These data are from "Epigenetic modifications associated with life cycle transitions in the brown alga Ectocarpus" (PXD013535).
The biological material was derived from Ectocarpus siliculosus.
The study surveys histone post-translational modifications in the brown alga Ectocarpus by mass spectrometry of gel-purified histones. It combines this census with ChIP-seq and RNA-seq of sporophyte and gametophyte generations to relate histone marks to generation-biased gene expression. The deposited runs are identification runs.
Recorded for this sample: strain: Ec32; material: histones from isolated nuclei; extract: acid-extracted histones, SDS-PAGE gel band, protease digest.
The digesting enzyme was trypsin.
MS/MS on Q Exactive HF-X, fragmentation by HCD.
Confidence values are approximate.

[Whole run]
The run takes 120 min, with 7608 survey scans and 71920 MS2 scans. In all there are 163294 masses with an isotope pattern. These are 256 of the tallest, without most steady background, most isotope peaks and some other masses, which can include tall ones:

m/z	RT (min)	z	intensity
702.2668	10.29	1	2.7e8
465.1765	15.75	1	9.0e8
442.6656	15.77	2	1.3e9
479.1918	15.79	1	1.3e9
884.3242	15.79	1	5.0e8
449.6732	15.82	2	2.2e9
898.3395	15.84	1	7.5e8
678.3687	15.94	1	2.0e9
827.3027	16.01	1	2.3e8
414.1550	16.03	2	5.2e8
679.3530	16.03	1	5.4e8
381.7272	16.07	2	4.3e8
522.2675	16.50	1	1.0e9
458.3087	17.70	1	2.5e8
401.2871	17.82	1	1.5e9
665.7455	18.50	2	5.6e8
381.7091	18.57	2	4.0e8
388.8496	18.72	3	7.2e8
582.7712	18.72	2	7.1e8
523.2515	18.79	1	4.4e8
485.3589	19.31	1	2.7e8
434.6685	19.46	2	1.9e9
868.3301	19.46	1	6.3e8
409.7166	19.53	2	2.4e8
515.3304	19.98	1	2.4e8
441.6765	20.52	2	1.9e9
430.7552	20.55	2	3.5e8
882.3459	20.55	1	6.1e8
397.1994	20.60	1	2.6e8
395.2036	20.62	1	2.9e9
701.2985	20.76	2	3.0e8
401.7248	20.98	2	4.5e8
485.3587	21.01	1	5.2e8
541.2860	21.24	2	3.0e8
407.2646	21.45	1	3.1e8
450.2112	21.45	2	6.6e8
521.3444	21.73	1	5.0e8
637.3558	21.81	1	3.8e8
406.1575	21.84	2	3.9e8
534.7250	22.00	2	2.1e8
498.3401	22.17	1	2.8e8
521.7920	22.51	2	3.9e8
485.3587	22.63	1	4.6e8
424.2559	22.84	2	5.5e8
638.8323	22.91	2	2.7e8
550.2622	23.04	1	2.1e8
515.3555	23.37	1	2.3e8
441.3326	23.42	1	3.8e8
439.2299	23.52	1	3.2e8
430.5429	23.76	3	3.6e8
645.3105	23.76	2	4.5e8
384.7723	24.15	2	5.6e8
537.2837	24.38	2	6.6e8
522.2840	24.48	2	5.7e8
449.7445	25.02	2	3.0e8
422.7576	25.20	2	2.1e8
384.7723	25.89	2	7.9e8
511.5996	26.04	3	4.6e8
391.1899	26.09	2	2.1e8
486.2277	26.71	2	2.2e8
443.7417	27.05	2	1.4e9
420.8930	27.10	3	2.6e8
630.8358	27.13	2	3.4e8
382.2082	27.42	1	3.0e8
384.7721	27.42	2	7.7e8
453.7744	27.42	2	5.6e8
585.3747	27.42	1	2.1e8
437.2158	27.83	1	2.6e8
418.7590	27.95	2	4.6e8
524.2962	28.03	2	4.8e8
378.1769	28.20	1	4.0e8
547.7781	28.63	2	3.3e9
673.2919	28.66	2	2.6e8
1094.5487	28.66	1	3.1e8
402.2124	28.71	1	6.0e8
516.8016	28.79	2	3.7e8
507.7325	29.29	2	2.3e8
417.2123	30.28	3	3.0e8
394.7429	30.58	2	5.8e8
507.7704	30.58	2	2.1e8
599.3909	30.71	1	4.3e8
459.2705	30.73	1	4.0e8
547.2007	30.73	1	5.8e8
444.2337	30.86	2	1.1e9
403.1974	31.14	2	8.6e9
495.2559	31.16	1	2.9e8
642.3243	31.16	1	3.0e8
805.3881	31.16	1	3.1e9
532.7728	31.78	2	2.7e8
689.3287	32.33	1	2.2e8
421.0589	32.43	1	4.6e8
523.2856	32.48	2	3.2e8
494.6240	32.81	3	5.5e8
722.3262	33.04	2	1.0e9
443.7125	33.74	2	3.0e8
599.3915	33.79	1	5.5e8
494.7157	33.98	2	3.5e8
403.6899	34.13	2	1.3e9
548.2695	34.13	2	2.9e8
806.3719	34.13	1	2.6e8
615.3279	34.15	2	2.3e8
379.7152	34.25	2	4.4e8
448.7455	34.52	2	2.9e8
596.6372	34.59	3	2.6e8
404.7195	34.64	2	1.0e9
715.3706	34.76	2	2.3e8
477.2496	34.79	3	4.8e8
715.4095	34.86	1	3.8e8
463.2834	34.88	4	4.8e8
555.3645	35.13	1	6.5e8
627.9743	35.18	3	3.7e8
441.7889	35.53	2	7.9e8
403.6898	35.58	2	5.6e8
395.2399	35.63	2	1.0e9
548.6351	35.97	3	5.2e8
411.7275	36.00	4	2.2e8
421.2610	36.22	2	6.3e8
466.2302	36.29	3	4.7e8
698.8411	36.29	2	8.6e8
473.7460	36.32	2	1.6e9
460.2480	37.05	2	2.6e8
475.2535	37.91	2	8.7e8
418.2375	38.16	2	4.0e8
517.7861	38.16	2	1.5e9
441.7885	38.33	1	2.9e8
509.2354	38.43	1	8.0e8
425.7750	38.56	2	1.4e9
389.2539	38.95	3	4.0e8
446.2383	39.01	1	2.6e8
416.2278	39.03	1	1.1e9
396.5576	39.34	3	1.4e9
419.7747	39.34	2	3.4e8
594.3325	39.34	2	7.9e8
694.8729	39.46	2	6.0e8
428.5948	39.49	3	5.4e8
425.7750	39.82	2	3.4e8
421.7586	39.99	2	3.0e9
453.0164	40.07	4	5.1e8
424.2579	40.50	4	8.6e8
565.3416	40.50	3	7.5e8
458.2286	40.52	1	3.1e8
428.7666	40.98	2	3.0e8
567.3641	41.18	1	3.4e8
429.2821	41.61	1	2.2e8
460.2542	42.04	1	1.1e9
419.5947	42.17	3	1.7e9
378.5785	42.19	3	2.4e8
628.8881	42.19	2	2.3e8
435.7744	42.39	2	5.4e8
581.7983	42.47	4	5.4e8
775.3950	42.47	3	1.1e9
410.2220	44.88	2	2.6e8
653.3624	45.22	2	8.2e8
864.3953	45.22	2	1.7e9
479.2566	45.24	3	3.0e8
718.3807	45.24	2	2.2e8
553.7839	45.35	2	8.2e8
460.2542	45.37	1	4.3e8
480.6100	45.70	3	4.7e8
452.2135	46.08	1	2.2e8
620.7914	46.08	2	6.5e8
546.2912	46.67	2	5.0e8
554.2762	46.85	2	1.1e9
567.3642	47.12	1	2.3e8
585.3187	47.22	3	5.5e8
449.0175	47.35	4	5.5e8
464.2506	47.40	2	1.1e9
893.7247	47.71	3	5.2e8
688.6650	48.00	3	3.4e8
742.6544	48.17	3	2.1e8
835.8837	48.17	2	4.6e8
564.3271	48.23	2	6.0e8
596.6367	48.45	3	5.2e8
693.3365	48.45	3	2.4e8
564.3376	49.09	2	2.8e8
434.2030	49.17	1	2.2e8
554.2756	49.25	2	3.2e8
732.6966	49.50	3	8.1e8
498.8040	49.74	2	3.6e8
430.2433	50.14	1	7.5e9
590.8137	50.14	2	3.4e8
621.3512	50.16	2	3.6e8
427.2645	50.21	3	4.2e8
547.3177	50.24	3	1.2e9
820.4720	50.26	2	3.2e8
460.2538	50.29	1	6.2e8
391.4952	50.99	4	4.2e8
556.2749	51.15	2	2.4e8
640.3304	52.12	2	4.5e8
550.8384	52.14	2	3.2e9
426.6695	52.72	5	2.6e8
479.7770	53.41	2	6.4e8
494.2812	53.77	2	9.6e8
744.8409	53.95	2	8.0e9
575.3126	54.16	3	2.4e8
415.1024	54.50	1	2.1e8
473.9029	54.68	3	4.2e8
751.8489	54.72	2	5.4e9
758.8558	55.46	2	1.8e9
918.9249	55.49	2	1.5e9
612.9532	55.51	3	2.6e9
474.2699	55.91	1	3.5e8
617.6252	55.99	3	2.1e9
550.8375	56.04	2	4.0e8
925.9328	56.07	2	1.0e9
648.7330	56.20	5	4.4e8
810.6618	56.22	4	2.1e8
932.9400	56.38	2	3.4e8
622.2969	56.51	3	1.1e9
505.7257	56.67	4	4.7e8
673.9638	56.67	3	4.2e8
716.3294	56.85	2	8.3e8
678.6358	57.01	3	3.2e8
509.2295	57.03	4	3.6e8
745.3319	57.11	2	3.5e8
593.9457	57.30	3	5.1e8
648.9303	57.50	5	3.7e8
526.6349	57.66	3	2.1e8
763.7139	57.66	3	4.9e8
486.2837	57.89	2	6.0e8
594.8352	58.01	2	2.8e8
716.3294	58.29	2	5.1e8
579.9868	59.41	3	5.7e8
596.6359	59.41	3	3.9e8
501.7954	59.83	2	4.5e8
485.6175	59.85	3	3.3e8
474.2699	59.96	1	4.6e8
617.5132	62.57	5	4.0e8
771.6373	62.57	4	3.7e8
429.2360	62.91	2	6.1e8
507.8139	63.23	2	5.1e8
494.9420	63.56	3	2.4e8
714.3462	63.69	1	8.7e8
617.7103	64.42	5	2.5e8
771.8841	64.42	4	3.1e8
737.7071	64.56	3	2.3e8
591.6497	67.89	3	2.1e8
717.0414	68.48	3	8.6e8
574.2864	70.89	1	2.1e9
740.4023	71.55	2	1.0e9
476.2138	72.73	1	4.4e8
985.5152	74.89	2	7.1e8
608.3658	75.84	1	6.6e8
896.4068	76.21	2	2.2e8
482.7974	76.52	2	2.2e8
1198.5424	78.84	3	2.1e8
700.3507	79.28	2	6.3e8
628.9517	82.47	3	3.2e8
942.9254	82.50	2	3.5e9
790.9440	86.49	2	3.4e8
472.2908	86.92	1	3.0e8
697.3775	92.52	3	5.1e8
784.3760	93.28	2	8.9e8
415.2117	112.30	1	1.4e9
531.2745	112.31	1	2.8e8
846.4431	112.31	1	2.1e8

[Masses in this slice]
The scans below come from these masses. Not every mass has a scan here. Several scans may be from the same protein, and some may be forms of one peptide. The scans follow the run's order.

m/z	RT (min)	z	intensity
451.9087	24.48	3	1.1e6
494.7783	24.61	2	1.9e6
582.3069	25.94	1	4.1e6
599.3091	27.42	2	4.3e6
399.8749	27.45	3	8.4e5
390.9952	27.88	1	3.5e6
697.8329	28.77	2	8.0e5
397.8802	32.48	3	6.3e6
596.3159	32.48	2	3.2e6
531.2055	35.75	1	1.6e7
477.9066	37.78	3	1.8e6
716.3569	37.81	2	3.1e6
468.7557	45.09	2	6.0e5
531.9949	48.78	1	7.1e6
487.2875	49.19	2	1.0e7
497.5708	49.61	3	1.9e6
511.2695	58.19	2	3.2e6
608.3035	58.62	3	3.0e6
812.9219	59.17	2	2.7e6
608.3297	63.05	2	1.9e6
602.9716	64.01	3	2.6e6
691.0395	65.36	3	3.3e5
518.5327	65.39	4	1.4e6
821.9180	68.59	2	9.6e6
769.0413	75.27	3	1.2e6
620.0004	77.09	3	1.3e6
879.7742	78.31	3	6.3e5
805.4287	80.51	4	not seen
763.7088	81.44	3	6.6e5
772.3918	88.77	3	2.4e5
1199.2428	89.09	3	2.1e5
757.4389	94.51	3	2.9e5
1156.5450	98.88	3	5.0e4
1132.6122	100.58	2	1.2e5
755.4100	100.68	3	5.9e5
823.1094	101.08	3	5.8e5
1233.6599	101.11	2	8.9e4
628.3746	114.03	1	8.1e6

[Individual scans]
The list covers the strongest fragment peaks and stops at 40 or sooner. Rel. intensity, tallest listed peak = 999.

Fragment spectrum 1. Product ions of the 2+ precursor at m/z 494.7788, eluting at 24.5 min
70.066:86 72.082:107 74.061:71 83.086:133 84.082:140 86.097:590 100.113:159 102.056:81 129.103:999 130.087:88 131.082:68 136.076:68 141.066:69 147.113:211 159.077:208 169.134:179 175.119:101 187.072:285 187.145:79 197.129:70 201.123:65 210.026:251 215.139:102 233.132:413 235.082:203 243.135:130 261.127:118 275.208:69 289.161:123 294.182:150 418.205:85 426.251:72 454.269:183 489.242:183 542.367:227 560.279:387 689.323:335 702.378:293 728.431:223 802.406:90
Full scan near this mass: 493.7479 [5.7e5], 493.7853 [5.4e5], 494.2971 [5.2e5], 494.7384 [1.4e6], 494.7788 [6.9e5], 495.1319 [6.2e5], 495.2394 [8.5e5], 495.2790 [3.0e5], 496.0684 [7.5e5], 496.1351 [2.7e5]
Best candidate: M[+15.9949]LGEPGLKK - leaning, 80%
Fragment ions: 147.11: y1+, 275.21: y2+, 542.37: y5+, 728.43: y7+, 261.13: b2+, 129.10: y1-H2O+, 130.09: y1-NH3+, 197.13: b2-CH4SO+, 233.13: a2+, 70.07: imm(P), 84.08: imm(K-NH3), 86.10: imm(L/I), 102.06: imm(E)
Likely interfering peptide: GEIEAAEGGR (2+), giving 175.12: y1+, 187.07: b2+, 289.16: y3+, 418.21: y4+, 489.24: y5+, 560.28: y6+, 689.32: y7+, 802.41: y8+

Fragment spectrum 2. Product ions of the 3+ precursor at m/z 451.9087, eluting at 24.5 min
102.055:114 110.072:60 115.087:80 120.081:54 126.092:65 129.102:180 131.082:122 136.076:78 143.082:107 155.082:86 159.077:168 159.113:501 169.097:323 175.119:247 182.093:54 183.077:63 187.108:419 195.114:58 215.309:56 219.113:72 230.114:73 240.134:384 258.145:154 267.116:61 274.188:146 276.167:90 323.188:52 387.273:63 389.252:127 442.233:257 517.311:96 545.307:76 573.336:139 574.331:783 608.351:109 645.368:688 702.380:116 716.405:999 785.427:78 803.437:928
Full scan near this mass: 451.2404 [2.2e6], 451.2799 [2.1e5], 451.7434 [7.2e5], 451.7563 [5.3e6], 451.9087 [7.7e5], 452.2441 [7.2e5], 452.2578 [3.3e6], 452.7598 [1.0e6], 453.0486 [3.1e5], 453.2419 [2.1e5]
Best candidate: HTGIVEEDVAKR - tentative, 60%
Fragment ions: 175.12: y1+, 102.06: imm(E), 110.07: imm(H)
Likely interfering peptide: VSAAGQITR (2+), giving 187.11: b2+, 258.15: b3+, 276.17: y2+, 389.25: y3+, 517.31: y4+, 574.33: y5+, 645.37: y6+, 716.41: y7+, 803.44: y8+

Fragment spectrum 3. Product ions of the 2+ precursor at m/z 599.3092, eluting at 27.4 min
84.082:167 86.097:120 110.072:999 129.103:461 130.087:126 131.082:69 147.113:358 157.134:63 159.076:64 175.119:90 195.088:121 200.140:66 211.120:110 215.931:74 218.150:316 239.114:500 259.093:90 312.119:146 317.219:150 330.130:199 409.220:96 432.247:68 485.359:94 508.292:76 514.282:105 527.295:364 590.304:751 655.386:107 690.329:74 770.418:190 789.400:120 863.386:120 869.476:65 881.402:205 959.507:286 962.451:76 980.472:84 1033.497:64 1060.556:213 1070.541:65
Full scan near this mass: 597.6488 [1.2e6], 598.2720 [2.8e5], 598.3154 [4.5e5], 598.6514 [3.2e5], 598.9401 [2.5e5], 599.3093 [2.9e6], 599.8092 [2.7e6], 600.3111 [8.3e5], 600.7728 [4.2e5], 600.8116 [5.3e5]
Best candidate: HTGIVEEDVAK - confident, 99%
Fragment ions: 147.11: y1+, 218.15: y2+, 317.22: y3+, 432.25: y4+, 690.33: y6+, 789.40: y7+, 959.51: y9+, 1060.56: y10+, 239.11: b2+, 409.22: b4+, 508.29: b5+, 881.40: b8+, 980.47: b9+, 129.10: y1-H2O+, 130.09: y1-NH3+, 200.14: y2-H2O+, 863.39: b8-H2O+, 962.45: b9-H2O+, 1033.50: b10-H2O+, 211.12: a2+, 590.30: prec-H2O++, 131.08: internal TG-CO, 159.08: internal TG, 259.09: internal EE, 84.08: imm(K-NH3), 86.10: imm(L/I), 110.07: imm(H)

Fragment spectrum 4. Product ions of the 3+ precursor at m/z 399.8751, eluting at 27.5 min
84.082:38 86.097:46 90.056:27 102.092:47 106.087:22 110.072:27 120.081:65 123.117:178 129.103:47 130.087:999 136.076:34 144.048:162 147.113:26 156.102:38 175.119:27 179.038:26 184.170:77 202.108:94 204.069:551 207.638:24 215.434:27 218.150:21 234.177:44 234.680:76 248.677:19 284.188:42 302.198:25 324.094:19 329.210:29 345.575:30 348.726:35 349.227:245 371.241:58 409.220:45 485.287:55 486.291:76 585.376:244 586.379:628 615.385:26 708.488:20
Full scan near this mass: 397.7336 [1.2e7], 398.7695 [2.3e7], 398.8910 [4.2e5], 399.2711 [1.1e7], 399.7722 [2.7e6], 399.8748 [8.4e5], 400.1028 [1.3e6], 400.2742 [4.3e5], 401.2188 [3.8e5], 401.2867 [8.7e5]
Same neutral mass as scan 3, at another charge and at about the same time. Recurring here: scan 3's b4+, y1+ and y2+.
Best candidate: HTGIVEEDVAK - fairly confident, 90%
Fragment ions: 147.11: y1+, 218.15: y2+, 409.22: b4+, 129.10: y1-H2O+, 130.09: y1-NH3+, 84.08: imm(K-NH3), 86.10: imm(L/I), 110.07: imm(H)

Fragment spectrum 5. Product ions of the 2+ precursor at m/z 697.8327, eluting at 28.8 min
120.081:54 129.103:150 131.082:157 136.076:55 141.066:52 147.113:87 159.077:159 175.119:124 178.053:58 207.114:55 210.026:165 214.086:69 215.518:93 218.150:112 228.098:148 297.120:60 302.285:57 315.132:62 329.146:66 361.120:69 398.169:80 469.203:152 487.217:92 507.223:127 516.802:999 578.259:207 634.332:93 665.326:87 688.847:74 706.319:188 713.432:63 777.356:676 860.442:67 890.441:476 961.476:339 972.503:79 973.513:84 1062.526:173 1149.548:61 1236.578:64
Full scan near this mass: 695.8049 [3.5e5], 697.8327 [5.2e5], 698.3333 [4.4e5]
Best candidate: GTSSTAIAQAC[+57.0215]EAK - confident, 99%
Fragment ions: 147.11: y1+, 218.15: y2+, 507.22: y4+, 578.26: y5+, 706.32: y6+, 777.36: y7+, 890.44: y8+, 961.48: y9+, 1062.53: y10+, 1149.55: y11+, 159.08: b2+, 129.10: y1-H2O+, 141.07: b2-H2O+, 228.10: b3-H2O+, 315.13: b4-H2O+, 487.22: b6-H2O+, 131.08: a2+, 361.12: internal AC[+57.0215]E

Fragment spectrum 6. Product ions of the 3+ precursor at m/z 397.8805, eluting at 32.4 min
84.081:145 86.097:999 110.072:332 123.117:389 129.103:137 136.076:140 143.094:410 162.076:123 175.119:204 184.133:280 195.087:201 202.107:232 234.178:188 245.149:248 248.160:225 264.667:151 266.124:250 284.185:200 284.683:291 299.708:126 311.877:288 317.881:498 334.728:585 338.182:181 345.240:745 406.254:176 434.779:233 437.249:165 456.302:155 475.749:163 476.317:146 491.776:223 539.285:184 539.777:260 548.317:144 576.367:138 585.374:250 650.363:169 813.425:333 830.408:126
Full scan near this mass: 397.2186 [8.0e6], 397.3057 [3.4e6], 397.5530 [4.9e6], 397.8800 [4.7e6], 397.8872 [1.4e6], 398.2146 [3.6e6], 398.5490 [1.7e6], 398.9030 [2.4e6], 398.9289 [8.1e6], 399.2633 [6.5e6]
Best candidate: LAGHYNVVYR - confident, 99%
Fragment ions: 175.12: y1+, 338.18: y2+, 437.25: y3+, 650.36: y5+, 813.43: y6+, 475.75: y7++, 539.78: y9++, 266.12: internal AGH, 86.10: imm(L/I), 110.07: imm(H), 136.08: imm(Y)

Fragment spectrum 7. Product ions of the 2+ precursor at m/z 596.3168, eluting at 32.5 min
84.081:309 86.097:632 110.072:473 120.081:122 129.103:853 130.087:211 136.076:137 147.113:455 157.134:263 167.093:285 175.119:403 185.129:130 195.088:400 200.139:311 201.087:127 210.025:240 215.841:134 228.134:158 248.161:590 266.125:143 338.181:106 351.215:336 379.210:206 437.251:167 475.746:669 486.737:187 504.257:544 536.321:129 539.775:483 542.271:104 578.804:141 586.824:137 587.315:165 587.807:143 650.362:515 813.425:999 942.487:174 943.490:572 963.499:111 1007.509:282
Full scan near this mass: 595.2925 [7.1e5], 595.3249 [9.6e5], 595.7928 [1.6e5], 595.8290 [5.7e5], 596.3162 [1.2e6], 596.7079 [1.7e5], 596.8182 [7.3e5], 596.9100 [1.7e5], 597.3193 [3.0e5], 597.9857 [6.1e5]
The same neutral mass as scan 6, in a different charge state and at about the same time. Recurring here: that scan's y1+, y2+, y3+, y5+, y6+, y7++ and y9++.
Best candidate: LAGHYNVVYR - confident, 99%
Fragment ions: 175.12: y1+, 338.18: y2+, 437.25: y3+, 536.32: y4+, 650.36: y5+, 813.43: y6+, 475.75: y7++, 1007.51: y8+, 504.26: y8++, 539.78: y9++, 185.13: b2+, 379.21: b4+, 542.27: b5+, 157.13: a2+, 351.22: a4+, 587.32: prec-H2O++, 587.81: prec-NH3++, 167.09: internal GH-CO, 195.09: internal GH, 266.13: internal AGH, 86.10: imm(L/I), 110.07: imm(H), 136.08: imm(Y)

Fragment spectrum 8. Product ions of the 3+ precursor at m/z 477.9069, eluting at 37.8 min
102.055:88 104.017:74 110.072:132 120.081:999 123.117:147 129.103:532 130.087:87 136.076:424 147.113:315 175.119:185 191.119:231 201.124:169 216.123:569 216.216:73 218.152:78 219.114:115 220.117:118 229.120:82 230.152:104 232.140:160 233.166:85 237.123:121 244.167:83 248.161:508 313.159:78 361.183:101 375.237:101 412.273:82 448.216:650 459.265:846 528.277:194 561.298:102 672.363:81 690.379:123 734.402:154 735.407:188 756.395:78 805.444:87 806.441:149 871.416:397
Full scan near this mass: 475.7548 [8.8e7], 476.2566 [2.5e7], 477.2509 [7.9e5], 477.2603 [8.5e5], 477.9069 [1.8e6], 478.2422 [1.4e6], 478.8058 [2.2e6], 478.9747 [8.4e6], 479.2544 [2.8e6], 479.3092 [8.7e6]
Best candidate: IREEIDDISEGR - confident, 99%
Fragment ions: 175.12: y1+, 232.14: y2+, 361.18: y3+, 448.22: y4+, 561.30: y5+, 528.28: b4+, 756.40: b6+, 871.42: b7+, 191.12: b3-H2O++, 102.06: imm(E)

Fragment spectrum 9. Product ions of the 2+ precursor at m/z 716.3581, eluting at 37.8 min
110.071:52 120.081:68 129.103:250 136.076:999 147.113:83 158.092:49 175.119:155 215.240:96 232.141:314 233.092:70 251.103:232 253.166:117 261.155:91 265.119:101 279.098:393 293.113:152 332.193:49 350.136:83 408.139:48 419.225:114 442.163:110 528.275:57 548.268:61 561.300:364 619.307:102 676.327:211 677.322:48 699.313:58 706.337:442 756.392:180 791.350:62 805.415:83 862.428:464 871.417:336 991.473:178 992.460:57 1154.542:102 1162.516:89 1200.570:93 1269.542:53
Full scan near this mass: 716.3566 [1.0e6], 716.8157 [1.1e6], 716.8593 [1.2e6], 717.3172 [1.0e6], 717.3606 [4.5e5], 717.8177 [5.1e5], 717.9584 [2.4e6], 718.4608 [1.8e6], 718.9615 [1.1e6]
The same neutral mass as scan 8, in a different charge state and at about the same time. Recurring here: scan 8's b4+, b6+, b7+, y1+, y2+ and y5+.
Best candidate: IREEIDDISEGR - confident, 99%
Fragment ions: 175.12: y1+, 232.14: y2+, 561.30: y5+, 676.33: y6+, 791.35: y7+, 1162.52: y10+, 528.28: b4+, 756.39: b6+, 871.42: b7+, 1200.57: b10+, 158.09: y1-NH3+, 253.17: b2-NH3+
Likely interfering peptide: YDYEGVSAESANK (2+), giving 147.11: y1+, 261.16: y2+, 279.10: b2+, 332.19: y3+, 419.23: y4+, 442.16: b3+, 548.27: y5+, 619.31: y6+, 706.34: y7+, 862.43: y9+, 991.47: y10+

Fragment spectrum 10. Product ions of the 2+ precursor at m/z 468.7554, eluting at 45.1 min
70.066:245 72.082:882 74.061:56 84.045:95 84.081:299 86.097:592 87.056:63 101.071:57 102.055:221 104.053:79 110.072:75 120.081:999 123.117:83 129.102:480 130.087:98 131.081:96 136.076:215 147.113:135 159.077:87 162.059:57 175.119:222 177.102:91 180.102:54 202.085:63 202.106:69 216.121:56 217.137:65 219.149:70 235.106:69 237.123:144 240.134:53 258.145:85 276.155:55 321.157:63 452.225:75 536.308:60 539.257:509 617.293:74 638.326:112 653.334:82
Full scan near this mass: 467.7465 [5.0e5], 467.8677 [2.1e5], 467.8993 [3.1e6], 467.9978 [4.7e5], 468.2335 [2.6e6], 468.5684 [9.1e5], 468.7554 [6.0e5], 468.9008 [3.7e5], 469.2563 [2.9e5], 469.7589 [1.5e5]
Best candidate: ASEIFLEK - confident, 98%
Fragment ions: 147.11: y1+, 276.16: y2+, 536.31: y4+, 159.08: b2+, 129.10: y1-H2O+, 130.09: y1-NH3+, 258.15: y2-H2O+, 131.08: a2+, 84.05: imm(E-H2O), 84.08: imm(K-NH3), 86.10: imm(L/I), 102.06: imm(E), 120.08: imm(F)
Likely interfering peptide: KEMVEFVSNYR (3+), giving 175.12: y1+, 452.23: y3+, 539.26: y4+, 617.29: b5+, 638.33: y5+

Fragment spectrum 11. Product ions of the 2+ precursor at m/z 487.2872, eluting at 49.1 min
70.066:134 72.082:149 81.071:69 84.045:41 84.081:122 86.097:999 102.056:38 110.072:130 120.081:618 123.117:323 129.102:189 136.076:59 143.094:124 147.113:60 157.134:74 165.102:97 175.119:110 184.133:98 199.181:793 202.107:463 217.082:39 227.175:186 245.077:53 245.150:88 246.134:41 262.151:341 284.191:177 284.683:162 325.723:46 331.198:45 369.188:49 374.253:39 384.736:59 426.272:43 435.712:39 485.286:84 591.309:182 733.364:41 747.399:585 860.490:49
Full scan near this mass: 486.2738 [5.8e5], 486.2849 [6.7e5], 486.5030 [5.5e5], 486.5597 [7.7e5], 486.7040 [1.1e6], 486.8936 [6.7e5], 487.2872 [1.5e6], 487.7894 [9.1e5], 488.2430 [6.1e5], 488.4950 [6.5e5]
Best candidate: IIGVTIDSR - confident, 99%
Fragment ions: 175.12: y1+, 262.15: y2+, 591.31: y5+, 747.40: y7+, 860.49: y8+, 227.18: b2+, 199.18: a2+, 72.08: imm(V), 86.10: imm(L/I)

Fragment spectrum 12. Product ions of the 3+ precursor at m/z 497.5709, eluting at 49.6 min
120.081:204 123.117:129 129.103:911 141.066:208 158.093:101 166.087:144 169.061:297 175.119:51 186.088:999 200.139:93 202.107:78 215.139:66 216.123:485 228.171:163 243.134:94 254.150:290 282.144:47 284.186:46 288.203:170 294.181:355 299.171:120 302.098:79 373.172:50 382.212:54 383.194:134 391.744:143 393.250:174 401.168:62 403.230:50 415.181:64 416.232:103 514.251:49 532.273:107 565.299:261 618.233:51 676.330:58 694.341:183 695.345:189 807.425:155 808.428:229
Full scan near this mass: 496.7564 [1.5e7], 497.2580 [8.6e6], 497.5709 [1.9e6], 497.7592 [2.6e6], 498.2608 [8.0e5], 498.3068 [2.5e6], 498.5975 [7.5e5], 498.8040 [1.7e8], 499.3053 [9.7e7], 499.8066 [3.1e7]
Best candidate: SDDKGDIDIEDLR - fairly confident, 90%
Fragment ions: 175.12: y1+, 288.20: y2+, 403.23: y3+, 532.27: y4+, 618.23: b6+, 158.09: y1-NH3+
Likely interfering peptide: ANLEGDVKF (2+), giving 166.09: y1+, 186.09: b2+, 294.18: y2+, 299.17: b3+, 393.25: y3+, 565.30: y5+, 694.34: y6+, 807.43: y7+

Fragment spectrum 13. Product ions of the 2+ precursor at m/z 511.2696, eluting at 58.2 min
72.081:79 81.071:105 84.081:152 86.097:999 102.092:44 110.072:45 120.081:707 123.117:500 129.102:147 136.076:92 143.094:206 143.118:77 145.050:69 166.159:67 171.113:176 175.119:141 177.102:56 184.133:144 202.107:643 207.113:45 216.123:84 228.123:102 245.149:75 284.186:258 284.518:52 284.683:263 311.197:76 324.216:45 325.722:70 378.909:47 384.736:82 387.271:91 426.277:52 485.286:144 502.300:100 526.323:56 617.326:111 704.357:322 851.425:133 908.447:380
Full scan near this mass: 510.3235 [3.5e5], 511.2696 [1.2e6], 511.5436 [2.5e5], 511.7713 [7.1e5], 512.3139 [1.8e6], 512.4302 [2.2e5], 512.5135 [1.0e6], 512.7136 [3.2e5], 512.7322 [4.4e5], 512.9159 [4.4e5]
Best candidate: IGFSDDLVR - confident, 99%
Fragment ions: 175.12: y1+, 387.27: y3+, 502.30: y4+, 617.33: y5+, 704.36: y6+, 851.43: y7+, 908.45: y8+, 171.11: b2+, 143.12: a2+, 72.08: imm(V), 86.10: imm(L/I), 120.08: imm(F)

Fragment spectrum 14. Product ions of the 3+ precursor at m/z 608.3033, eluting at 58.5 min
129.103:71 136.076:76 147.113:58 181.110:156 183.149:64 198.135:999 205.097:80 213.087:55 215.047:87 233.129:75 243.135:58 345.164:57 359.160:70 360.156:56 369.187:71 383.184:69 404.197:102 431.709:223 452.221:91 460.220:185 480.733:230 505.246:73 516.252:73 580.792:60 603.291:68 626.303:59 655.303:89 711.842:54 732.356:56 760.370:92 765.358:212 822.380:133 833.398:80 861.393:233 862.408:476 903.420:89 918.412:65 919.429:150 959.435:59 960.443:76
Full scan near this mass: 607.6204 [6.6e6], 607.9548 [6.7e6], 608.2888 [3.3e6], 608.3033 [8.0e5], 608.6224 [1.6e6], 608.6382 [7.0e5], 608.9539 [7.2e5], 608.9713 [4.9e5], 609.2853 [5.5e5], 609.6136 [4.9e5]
Best candidate: FGVPLGYGGPHAAFM[+15.9949]ASK - fairly confident, 90%
Fragment ions: 147.11: y1+, 452.22: y4+, 655.30: y13++, 711.84: y14++, 760.37: y15++, 205.10: b2+, 129.10: y1-H2O+, 861.39: y8-NH3+, 136.08: imm(Y)

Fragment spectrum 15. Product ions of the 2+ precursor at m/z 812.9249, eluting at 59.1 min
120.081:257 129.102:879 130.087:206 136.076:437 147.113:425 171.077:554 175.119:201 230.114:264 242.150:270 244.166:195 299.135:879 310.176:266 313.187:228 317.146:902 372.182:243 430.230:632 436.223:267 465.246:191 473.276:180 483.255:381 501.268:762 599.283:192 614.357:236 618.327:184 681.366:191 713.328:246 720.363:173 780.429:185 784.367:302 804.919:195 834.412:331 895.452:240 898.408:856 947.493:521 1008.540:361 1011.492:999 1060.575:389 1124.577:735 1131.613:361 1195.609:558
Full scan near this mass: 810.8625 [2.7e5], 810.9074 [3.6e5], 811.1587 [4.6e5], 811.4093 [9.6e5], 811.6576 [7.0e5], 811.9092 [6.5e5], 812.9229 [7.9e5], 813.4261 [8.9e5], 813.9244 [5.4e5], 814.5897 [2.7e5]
Best candidate: STQLAILNANYM[+15.9949]AAK - confident, 99%
Fragment ions: 147.11: y1+, 436.22: y4+, 599.28: y5+, 713.33: y6+, 784.37: y7+, 898.41: y8+, 1011.49: y9+, 1124.58: y10+, 1195.61: y11+, 317.15: b3+, 430.23: b4+, 501.27: b5+, 614.36: b6+, 129.10: y1-H2O+, 130.09: y1-NH3+, 720.36: y7-CH4SO+, 834.41: y8-CH4SO+, 947.49: y9-CH4SO+, 1060.58: y10-CH4SO+, 1131.61: y11-CH4SO+, 171.08: b2-H2O+, 299.14: b3-H2O+, 483.26: b5-H2O+, 1008.54: b10-H2O+, 473.28: a5+, 230.11: internal TQ, 242.15: internal QL, 313.19: internal QLA, 136.08: imm(Y)

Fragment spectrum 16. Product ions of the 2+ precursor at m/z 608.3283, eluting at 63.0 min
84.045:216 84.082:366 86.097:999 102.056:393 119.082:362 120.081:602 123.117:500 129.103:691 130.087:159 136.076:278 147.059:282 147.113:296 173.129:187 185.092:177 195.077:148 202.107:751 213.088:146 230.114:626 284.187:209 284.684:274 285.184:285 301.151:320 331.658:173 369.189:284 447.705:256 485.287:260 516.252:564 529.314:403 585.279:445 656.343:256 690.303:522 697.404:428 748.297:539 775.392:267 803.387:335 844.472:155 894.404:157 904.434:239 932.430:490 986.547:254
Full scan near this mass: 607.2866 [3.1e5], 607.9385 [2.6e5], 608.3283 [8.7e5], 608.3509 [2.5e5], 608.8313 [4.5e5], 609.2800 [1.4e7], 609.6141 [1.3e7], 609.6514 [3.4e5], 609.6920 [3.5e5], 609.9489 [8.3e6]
Best candidate: TQAAFPAPWVK - fairly confident, 95%
Fragment ions: 147.11: y1+, 529.31: y4+, 697.40: y6+, 844.47: y7+, 986.55: y9+, 230.11: b2+, 301.15: b3+, 129.10: y1-H2O+, 130.09: y1-NH3+, 213.09: b2-NH3+, 84.05: imm(Q-NH3), 84.08: imm(K-NH3), 120.08: imm(F)

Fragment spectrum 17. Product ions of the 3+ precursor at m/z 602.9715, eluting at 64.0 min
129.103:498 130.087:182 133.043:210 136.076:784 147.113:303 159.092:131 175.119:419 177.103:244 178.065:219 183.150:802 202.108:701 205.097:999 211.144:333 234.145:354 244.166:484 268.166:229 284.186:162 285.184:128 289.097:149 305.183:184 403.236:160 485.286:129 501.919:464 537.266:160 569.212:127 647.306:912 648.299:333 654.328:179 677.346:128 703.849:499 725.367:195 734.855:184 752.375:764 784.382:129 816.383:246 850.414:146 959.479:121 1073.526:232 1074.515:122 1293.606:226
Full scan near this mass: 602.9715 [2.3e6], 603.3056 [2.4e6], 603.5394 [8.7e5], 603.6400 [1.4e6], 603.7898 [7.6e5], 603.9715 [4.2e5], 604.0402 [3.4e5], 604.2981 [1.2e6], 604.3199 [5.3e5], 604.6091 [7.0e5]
Against scan 14, this peptide measures about 16.00 Da lighter. Shared peaks include that scan's b2+ and y1+. Shifted by that mass, divided by the ion's charge: that scan's y13++ to 647.31, y14++ to 703.85, y15++ to 752.38.
Best candidate: FGVPLGYGGPHAAFMASK - confident, 99%
Fragment ions: 147.11: y1+, 234.15: y2+, 305.18: y3+, 654.33: y6+, 725.37: y7+, 959.48: y9+, 1073.53: y11+, 537.27: y11++, 1293.61: y13+, 647.31: y13++, 703.85: y14++, 752.38: y15++, 501.92: y15+++, 205.10: b2+, 129.10: y1-H2O+, 130.09: y1-NH3+, 677.35: b14-H2O++, 177.10: a2+, 183.15: internal PL-CO, 211.14: internal PL, 268.17: internal PLG, 136.08: imm(Y)

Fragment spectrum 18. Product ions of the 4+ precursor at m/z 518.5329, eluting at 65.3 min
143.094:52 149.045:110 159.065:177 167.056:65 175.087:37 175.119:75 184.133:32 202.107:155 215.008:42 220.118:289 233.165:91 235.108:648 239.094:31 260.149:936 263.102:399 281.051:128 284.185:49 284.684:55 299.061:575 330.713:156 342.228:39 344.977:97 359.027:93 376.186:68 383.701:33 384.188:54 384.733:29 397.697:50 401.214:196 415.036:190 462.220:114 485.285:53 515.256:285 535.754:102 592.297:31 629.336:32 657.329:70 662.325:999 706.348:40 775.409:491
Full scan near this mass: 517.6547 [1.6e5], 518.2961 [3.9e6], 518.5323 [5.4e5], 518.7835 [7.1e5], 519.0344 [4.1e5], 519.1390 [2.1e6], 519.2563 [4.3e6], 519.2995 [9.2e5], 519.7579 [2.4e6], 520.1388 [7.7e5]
Best candidate: GRDGLSAHEFILDLRPFK - fairly confident, 90%
Fragment ions: 330.71: y5++, 657.33: b7+, 397.70: b8++, 462.22: b9++, 535.75: b10++, 592.30: b11++, 706.35: b13++, 629.34: a7+

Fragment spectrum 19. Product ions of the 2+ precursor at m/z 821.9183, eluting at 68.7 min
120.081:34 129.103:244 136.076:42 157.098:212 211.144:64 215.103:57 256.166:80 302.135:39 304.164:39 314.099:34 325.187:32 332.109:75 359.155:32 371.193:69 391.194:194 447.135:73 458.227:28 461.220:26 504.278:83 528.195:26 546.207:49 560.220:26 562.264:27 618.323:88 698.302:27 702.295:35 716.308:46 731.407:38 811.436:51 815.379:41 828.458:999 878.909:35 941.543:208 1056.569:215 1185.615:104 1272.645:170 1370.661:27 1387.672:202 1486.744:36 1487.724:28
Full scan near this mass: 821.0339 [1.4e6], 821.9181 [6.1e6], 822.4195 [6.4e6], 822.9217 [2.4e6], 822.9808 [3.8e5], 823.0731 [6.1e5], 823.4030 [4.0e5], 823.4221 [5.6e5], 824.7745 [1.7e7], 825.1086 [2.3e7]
Best candidate: no reliable match

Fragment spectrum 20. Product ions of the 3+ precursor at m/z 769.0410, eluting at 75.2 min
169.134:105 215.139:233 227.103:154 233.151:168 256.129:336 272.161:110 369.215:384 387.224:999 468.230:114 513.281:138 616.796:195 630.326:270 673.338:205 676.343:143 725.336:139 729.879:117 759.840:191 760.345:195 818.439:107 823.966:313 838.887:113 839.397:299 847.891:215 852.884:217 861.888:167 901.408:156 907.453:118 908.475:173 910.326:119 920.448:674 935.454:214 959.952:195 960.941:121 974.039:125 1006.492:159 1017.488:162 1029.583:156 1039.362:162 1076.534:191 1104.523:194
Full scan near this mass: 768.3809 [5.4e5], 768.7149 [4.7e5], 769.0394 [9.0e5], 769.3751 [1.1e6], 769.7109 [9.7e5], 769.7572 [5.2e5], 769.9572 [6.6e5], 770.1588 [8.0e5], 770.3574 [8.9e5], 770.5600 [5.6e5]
Best candidate: RLQDYGFHSPTM[+15.9949]SWPVPGTL - fairly confident, 90%
Fragment ions: 233.15: y2+, 387.22: y4+, 513.28: b4+, 676.34: b5+, 1017.49: b8+, 1104.52: b9+, 725.34: b12++, 861.89: b14++, 959.95: b16++, 215.14: y2-H2O+, 272.16: y3-H2O+, 369.22: y4-H2O+, 759.84: b13-H2O++, 760.35: b13-NH3++, 852.88: b14-H2O++, 901.41: b15-H2O++, 1076.53: a9+, 256.13: internal PGT

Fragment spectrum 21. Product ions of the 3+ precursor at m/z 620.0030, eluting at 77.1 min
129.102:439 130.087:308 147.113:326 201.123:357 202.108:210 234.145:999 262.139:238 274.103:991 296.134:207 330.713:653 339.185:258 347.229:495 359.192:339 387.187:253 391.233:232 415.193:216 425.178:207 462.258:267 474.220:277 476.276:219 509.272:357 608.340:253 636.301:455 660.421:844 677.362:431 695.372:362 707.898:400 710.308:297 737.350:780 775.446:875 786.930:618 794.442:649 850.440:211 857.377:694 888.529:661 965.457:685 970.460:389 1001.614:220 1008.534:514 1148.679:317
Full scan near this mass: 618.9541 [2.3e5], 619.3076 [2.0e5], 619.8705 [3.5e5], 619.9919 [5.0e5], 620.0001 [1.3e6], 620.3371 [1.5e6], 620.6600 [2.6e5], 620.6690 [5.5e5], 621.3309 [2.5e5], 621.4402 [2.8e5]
Best candidate: DGLSAHEFILDLRPFK - confident, 99%
Fragment ions: 147.11: y1+, 391.23: y3+, 660.42: y5+, 330.71: y5++, 775.45: y6+, 888.53: y7+, 1001.61: y8+, 1148.68: y9+, 707.90: y11++, 786.93: y13++, 710.31: b7+, 857.38: b8+, 970.46: b9+, 129.10: y1-H2O+, 130.09: y1-NH3+, 296.13: internal SAH, 425.18: internal SAHE
Likely interfering peptide: VPTPNVSVVDLTC[+57.0215]TLDK (3+), giving 262.14: y2+, 509.27: b5+, 608.34: b6+, 636.30: y5+, 695.37: b7+, 737.35: y6+, 794.44: b8+, 850.44: y7+, 965.46: y8+, 1008.53: b10+

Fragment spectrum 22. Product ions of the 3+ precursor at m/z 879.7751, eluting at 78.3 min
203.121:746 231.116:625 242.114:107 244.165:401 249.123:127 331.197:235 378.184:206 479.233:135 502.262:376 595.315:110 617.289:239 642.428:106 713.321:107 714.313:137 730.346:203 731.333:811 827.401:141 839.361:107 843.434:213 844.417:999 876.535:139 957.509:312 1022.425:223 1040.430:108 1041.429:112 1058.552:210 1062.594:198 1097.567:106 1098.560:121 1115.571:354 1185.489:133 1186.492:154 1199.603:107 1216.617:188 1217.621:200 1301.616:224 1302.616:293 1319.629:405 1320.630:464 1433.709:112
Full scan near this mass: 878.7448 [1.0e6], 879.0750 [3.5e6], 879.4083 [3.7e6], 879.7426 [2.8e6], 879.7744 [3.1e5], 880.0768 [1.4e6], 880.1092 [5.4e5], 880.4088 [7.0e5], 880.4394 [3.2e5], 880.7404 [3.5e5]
Best candidate: ITGFAAC[+71.0371]SAQPNSGAQGEYAGLLAIR - doubtful, 30%
Fragment ions: 642.43: y6+, 876.54: y8+, 1062.59: y10+, 1319.63: b13+, 1301.62: b13-H2O+, 244.17: a3+, 1302.62: b13-H2O+ M+1, 1320.63: b13+ M+1

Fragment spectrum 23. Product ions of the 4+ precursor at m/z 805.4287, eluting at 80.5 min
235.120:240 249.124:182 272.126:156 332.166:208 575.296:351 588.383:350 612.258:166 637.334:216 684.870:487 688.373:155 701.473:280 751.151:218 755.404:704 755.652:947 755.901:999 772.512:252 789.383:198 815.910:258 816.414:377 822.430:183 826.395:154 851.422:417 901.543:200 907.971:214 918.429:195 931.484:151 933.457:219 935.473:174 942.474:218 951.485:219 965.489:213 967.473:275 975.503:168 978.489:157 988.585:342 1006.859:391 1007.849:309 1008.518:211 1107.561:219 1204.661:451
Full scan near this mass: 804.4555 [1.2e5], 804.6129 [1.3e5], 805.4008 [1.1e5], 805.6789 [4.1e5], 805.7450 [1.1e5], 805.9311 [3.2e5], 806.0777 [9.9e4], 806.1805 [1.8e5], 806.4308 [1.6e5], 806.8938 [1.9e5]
Best candidate: TVPHSIRLDEPLDLEDALSESEALTAIRK - fairly confident, 90%
Fragment ions: 588.38: y5+, 701.47: y6+, 772.51: y7+, 901.54: y8+, 988.59: y9+, 1204.66: y11+, 1006.86: y27+++, 755.40: y27++++, 951.49: b17++, 816.41: b22+++, 942.47: b17-H2O++, 1107.56: b20-NH3++, 755.65: y27++++ M+1, 755.90: y27++++ M+2

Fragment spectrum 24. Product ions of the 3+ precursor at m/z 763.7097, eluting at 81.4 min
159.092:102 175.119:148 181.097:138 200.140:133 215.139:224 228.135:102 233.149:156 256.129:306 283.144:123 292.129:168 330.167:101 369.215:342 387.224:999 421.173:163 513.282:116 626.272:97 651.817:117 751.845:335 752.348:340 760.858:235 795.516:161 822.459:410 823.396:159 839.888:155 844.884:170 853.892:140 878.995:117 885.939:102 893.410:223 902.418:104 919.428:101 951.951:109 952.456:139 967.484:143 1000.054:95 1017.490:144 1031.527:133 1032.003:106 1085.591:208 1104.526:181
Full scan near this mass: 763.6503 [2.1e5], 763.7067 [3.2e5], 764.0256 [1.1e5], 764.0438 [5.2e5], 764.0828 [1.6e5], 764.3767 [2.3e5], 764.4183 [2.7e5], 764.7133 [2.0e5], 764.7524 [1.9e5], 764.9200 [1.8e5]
Relative to scan 20, the neutral mass is about 15.99 Da lighter. The peaks in common include that scan's b4+, b8+, b9+, y2+ and y4+. Shifted by that mass, divided by the ion's charge: that scan's b14++ to 853.89, b16++ to 951.95.
Best candidate: RLQDYGFHSPTMSWPVPGTL - fairly confident, 90%
Fragment ions: 233.15: y2+, 387.22: y4+, 513.28: b4+, 1017.49: b8+, 1104.53: b9+, 651.82: b11++, 760.86: b13++, 853.89: b14++, 902.42: b15++, 951.95: b16++, 215.14: y2-H2O+, 369.22: y4-H2O+, 330.17: b5-NH3++, 751.85: b13-H2O++, 752.35: b13-NH3++, 844.88: b14-H2O++, 893.41: b15-H2O++, 256.13: internal PGT, 159.09: imm(W), 952.46: b16++ M+1

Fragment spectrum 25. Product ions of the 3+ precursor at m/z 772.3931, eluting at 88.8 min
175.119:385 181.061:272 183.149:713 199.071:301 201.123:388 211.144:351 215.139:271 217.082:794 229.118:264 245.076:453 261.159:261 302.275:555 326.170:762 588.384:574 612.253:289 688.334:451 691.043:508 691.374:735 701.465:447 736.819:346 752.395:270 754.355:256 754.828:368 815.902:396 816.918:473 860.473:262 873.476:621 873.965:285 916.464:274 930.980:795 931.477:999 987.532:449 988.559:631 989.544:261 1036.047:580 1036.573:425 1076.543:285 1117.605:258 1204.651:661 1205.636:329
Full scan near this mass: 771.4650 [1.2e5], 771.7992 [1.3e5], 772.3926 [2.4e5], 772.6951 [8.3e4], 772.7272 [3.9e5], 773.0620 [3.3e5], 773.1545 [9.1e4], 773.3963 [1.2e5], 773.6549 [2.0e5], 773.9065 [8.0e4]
Relative to scan 23, the neutral mass is about 903.53 Da lighter. Recurring here: that scan's y5+, y6+ and y11+.
Best candidate: DEPLDLEDALSESEALTAIRK - confident, 99%
Fragment ions: 588.38: y5+, 701.47: y6+, 988.56: y9+, 1117.61: y10+, 1204.65: y11+, 752.40: y14++, 816.92: y15++, 873.48: y16++, 930.98: y17++, 987.53: y18++, 1036.05: y19++, 245.08: b2+, 217.08: a2+, 326.17: internal PLD, 931.48: y17++ M+1

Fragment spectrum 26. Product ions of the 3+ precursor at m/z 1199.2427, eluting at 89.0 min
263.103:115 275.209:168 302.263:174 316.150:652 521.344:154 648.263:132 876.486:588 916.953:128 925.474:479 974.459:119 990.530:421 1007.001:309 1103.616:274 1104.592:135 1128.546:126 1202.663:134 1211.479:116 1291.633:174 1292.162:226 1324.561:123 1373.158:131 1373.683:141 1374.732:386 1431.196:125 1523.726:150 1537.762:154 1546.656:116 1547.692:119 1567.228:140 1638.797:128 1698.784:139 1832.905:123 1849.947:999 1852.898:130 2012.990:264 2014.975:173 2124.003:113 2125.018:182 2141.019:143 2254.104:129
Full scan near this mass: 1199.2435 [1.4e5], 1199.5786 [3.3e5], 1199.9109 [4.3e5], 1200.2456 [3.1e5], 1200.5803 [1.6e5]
Best candidate: TVDFSGEDYSGALIQYPNTYGDVINPEEFVKK - fairly confident, 90%
Fragment ions: 275.21: y2+, 521.34: y4+, 876.49: y7+, 990.53: y8+, 1103.62: y9+, 1202.66: y10+, 1374.73: y12+, 1537.76: y13+, 1849.95: y16+, 925.47: y16++, 2012.99: y17+, 1007.00: y17++, 2141.02: y18+, 2254.10: y19+, 1523.73: y27++, 1567.23: y28++, 316.15: b3+, 1832.91: y16-NH3+, 916.95: y16-NH3++, 2124.00: y18-NH3+, 1211.48: b12-H2O+, 1324.56: b13-H2O+, 263.10: internal DF, 648.26: internal PNTYGD, 2125.02: y18-NH3+ M+1

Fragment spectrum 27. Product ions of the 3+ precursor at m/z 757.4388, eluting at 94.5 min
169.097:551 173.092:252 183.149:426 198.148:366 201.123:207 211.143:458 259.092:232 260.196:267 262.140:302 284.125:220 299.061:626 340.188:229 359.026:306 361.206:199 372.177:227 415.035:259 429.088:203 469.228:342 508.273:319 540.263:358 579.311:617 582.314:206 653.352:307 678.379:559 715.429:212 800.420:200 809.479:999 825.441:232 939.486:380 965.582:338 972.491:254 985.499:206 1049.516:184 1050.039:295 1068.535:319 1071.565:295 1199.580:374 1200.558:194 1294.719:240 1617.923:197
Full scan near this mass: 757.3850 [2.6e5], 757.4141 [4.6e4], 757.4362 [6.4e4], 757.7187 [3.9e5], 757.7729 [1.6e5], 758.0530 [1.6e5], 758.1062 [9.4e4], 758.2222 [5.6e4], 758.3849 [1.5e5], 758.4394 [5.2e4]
Best candidate: APIEEIPLITEVHIDGLAVLK - fairly confident, 90%
Fragment ions: 260.20: y2+, 715.43: y7+, 965.58: y9+, 1294.72: y12+, 809.48: y15++, 169.10: b2+, 540.26: b5+, 653.35: b6+, 340.19: internal PIE, 372.18: internal IEE, 469.23: internal PIEE, 582.31: internal PIEEI

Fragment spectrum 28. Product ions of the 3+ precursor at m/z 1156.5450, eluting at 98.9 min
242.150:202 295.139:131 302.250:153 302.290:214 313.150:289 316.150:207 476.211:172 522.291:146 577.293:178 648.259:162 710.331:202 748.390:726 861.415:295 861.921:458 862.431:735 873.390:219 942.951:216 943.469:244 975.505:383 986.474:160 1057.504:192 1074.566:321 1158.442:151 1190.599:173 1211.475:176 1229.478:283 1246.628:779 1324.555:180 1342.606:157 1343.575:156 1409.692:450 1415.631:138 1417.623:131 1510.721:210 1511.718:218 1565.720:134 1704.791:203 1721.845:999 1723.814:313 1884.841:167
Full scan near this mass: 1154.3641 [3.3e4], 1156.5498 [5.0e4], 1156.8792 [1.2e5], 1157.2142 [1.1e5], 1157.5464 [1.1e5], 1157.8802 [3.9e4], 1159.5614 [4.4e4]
Compared with scan 26, the neutral mass is about 128.09 Da lighter. Shared peaks include scan 26's b3+. Shifted by that mass: that scan's y7+ to 748.39 (y6+ here), y8+ to 862.43 (y7+ here), y9+ to 975.51 (y8+ here), y10+ to 1074.57 (y9+ here), y12+ to 1246.63 (y11+ here).
Best candidate: TVDFSGEDYSGALIQYPNTYGDVINPEEFVK - fairly confident, 90%
Fragment ions: 522.29: y4+, 748.39: y6+, 862.43: y7+, 975.51: y8+, 1074.57: y9+, 1246.63: y11+, 1409.69: y12+, 1510.72: y13+, 1721.85: y15+, 861.42: y15++, 942.95: y16++, 316.15: b3+, 1158.44: b11+, 1229.48: b12+, 1342.61: b13+, 1704.79: y15-NH3+, 1211.48: b12-H2O+, 1324.56: b13-H2O+, 1565.72: b15-H2O+, 242.15: internal IQ, 295.14: internal PNT-H2O, 313.15: internal PNT, 476.21: internal YPNT, 648.26: internal PNTYGD, 861.92: y15++ M+1, 1511.72: y13+ M+1

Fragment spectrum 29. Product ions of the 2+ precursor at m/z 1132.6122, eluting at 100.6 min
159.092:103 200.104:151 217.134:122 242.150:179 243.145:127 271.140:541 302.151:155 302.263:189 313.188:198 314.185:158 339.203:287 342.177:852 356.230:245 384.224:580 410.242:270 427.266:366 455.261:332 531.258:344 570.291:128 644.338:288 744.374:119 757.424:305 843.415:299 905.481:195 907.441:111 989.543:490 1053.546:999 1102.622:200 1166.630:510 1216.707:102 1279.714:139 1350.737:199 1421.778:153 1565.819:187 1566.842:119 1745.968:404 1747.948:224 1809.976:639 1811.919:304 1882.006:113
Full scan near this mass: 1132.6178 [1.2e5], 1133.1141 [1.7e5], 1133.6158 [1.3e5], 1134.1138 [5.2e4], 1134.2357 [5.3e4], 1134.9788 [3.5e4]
Best candidate: GAIAAAPFGSAAILPISWM[+15.9949]YIK - confident, 99%
Fragment ions: 570.29: y4+, 843.42: y6+, 1053.55: y8+, 1166.63: y9+, 1279.71: y10+, 1350.74: y11+, 1421.78: y12+, 1565.82: y14+, 1809.98: y16+, 905.48: y16++, 242.15: b3+, 313.19: b4+, 384.22: b5+, 455.26: b6+, 989.54: y8-CH4SO+, 1102.62: y9-CH4SO+, 1745.97: y16-CH4SO+, 356.23: a5+, 427.27: a6+, 302.15: internal PFG, 531.26: internal PFGSAA, 159.09: imm(W)

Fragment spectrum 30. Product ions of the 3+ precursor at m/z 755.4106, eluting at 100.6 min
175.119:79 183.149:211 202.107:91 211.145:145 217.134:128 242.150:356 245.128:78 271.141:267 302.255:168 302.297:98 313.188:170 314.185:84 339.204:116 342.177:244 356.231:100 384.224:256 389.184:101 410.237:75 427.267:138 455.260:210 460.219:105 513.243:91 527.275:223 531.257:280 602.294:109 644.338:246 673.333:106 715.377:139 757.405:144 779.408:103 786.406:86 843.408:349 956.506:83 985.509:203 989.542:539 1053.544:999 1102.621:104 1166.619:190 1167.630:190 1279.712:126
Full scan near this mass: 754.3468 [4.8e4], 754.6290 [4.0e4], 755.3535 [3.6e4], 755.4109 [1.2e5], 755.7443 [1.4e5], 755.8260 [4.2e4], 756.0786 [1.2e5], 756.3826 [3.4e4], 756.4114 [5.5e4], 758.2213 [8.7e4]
The same neutral mass as scan 29, at another charge and at about the same time. Shared peaks include that scan's b3+, b4+, b5+, b6+, y6+, y8+, y9+ and y10+.
Best candidate: GAIAAAPFGSAAILPISWM[+15.9949]YIK - fairly confident, 90%
Fragment ions: 843.41: y6+, 1053.54: y8+, 527.28: y8++, 1166.62: y9+, 1279.71: y10+, 242.15: b3+, 313.19: b4+, 384.22: b5+, 455.26: b6+, 985.51: b12+, 779.41: y6-CH4SO+, 989.54: y8-CH4SO+, 356.23: a5+, 427.27: a6+, 183.15: internal LP-CO, 211.15: internal LP, 217.13: internal PF-CO, 245.13: internal PF, 389.18: internal PFGS, 460.22: internal PFGSA, 531.26: internal PFGSAA, 1167.63: y9+ M+1

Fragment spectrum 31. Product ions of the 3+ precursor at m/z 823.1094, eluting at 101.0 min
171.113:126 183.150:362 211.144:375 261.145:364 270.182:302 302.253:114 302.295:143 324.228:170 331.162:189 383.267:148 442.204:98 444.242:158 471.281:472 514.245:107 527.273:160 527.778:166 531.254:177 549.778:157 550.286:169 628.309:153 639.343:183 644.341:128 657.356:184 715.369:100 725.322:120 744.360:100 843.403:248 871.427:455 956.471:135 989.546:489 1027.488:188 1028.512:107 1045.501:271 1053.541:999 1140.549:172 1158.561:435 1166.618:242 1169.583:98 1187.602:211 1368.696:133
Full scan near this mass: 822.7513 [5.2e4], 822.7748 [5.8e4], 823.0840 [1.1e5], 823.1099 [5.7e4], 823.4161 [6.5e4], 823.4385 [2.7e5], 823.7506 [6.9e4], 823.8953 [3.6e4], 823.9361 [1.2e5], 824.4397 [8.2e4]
Best candidate: TTGAIAAAPFGSAAILPISWM[+15.9949]YIK via the M+1 peak - fairly confident, 90%
Fragment ions: 843.40: y6+, 1053.54: y8+, 527.27: y8++, 1166.62: y9+, 331.16: b4+, 444.24: b5+, 657.36: b8+, 1187.60: b14+, 989.55: y8-CH4SO+, 639.34: b8-H2O+, 1169.58: b14-H2O+, 324.23: internal ILP, 531.25: internal PFGSAA, 527.78: y8++ M+1

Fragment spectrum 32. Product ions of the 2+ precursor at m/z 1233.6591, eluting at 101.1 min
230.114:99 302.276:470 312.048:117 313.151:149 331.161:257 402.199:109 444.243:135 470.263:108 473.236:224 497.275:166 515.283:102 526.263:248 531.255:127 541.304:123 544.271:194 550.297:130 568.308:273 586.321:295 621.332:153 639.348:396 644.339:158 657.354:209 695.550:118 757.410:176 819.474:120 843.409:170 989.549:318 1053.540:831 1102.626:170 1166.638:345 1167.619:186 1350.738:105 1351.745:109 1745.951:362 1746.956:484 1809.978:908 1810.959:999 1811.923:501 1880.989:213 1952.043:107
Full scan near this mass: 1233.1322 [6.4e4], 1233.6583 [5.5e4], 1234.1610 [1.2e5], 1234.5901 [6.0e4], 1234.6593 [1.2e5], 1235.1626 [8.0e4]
Compared with scan 30, the neutral mass is about 202.09 Da heavier. Shared peaks include that scan's y6+, y8+ and y9+. Moved by the same mass: that scan's b3+ to 444.24 (b5+ here), b4+ to 515.28 (b6+ here), b5+ to 586.32 (b7+ here), b6+ to 657.35 (b8+ here).
Best candidate: TTGAIAAAPFGSAAILPISWM[+15.9949]YIK - fairly confident, 90%
Fragment ions: 843.41: y6+, 1053.54: y8+, 1166.64: y9+, 1350.74: y11+, 1809.98: y16+, 1880.99: y17+, 1952.04: y18+, 331.16: b4+, 444.24: b5+, 515.28: b6+, 586.32: b7+, 657.35: b8+, 989.55: y8-CH4SO+, 1102.63: y9-CH4SO+, 313.15: b4-H2O+, 497.28: b6-H2O+, 568.31: b7-H2O+, 639.35: b8-H2O+, 230.11: internal TGA, 531.26: internal PFGSAA, 1351.75: y11+ M+1

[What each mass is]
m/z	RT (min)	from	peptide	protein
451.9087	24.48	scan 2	HTGIVEEDVAKR (uncertain)	Glycine cleavage system P protein (D7FRW0), if the peptide is right
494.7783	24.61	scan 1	M[+15.9949]LGEPGLKK (uncertain)	Glycine cleavage system P protein (D7FRW0), if the peptide is right
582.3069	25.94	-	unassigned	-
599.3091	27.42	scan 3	HTGIVEEDVAK	Glycine cleavage system P protein (D7FRW0)
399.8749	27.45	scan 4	HTGIVEEDVAK	Glycine cleavage system P protein (D7FRW0)
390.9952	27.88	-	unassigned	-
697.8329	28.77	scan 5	GTSSTAIAQAC[+57.0215]EAK	Glycine cleavage system P protein (D7FRW0)
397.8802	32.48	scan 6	LAGHYNVVYR	Glycine cleavage system P protein (D7FRW0)
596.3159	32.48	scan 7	LAGHYNVVYR	Glycine cleavage system P protein (D7FRW0)
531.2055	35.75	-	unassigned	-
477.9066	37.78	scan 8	IREEIDDISEGR	Glycine cleavage system P protein (D7FRW0)
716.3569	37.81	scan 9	IREEIDDISEGR	Glycine cleavage system P protein (D7FRW0)
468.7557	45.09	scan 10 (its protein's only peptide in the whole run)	ASEIFLEK	Histone-like transcription factor family (CBF/NF-Y) (D8LBX1) (rests on one peptide)
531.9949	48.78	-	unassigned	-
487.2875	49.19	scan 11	IIGVTIDSR	Glycine cleavage system P protein (D7FRW0)
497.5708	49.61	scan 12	SDDKGDIDIEDLR	Glycine cleavage system P protein (D7FRW0)
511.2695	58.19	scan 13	IGFSDDLVR	Glycine cleavage system P protein (D7FRW0)
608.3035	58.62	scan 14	FGVPLGYGGPHAAFM[+15.9949]ASK	Glycine cleavage system P protein (D7FRW0)
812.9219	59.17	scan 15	STQLAILNANYM[+15.9949]AAK	Glycine cleavage system P protein (D7FRW0)
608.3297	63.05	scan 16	TQAAFPAPWVK	Glycine cleavage system P protein (D7FRW0)
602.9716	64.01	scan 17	FGVPLGYGGPHAAFMASK	Glycine cleavage system P protein (D7FRW0)
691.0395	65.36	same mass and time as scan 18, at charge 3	GRDGLSAHEFILDLRPFK	Glycine cleavage system P protein (D7FRW0)
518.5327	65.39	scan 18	GRDGLSAHEFILDLRPFK	Glycine cleavage system P protein (D7FRW0)
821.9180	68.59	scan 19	unassigned	-
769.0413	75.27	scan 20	RLQDYGFHSPTM[+15.9949]SWPVPGTL	Glycine cleavage system P protein (D7FRW0)
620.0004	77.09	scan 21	DGLSAHEFILDLRPFK	Glycine cleavage system P protein (D7FRW0)
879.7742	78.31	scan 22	ITGFAAC[+71.0371]SAQPNSGAQGEYAGLLAIR (only a guess)	Glycine cleavage system P protein (D7FRW0), if the peptide is right
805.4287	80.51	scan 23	TVPHSIRLDEPLDLEDALSESEALTAIRK	Glycine cleavage system P protein (D7FRW0)
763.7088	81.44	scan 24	RLQDYGFHSPTMSWPVPGTL	Glycine cleavage system P protein (D7FRW0)
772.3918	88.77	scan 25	DEPLDLEDALSESEALTAIRK	Glycine cleavage system P protein (D7FRW0)
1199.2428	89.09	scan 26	TVDFSGEDYSGALIQYPNTYGDVINPEEFVKK	Glycine cleavage system P protein (D7FRW0)
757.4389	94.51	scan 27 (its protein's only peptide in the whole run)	APIEEIPLITEVHIDGLAVLK	EIF3 (rests on one peptide)
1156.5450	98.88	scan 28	TVDFSGEDYSGALIQYPNTYGDVINPEEFVK	Glycine cleavage system P protein (D7FRW0)
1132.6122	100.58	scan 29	GAIAAAPFGSAAILPISWM[+15.9949]YIK	Glycine cleavage system P protein (D7FRW0)
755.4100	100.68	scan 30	GAIAAAPFGSAAILPISWM[+15.9949]YIK	Glycine cleavage system P protein (D7FRW0)
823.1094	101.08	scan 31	TTGAIAAAPFGSAAILPISWM[+15.9949]YIK via the M+1 peak	Glycine cleavage system P protein (D7FRW0)
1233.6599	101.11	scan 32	TTGAIAAAPFGSAAILPISWM[+15.9949]YIK	Glycine cleavage system P protein (D7FRW0)
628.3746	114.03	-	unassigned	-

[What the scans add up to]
- Scans 3, 4, 5, 6, 7, 8, 9, 11, 12, 13, 14, 15, 16, 17, 18, 20, 21, 23, 24, 25, 26, 28, 29, 30, 31 and 32: 19 peptides of Glycine cleavage system P protein (Esi_0221_0023, D7FRW0). These scans cover residues 76-104, 235-266, 304-321, 332-340, 430-443, 491-499, 654-666, 783-806, 816-889, 912-923 and 953-963 of its 1000 residues. Scans 1, 2 and 22 may belong here too.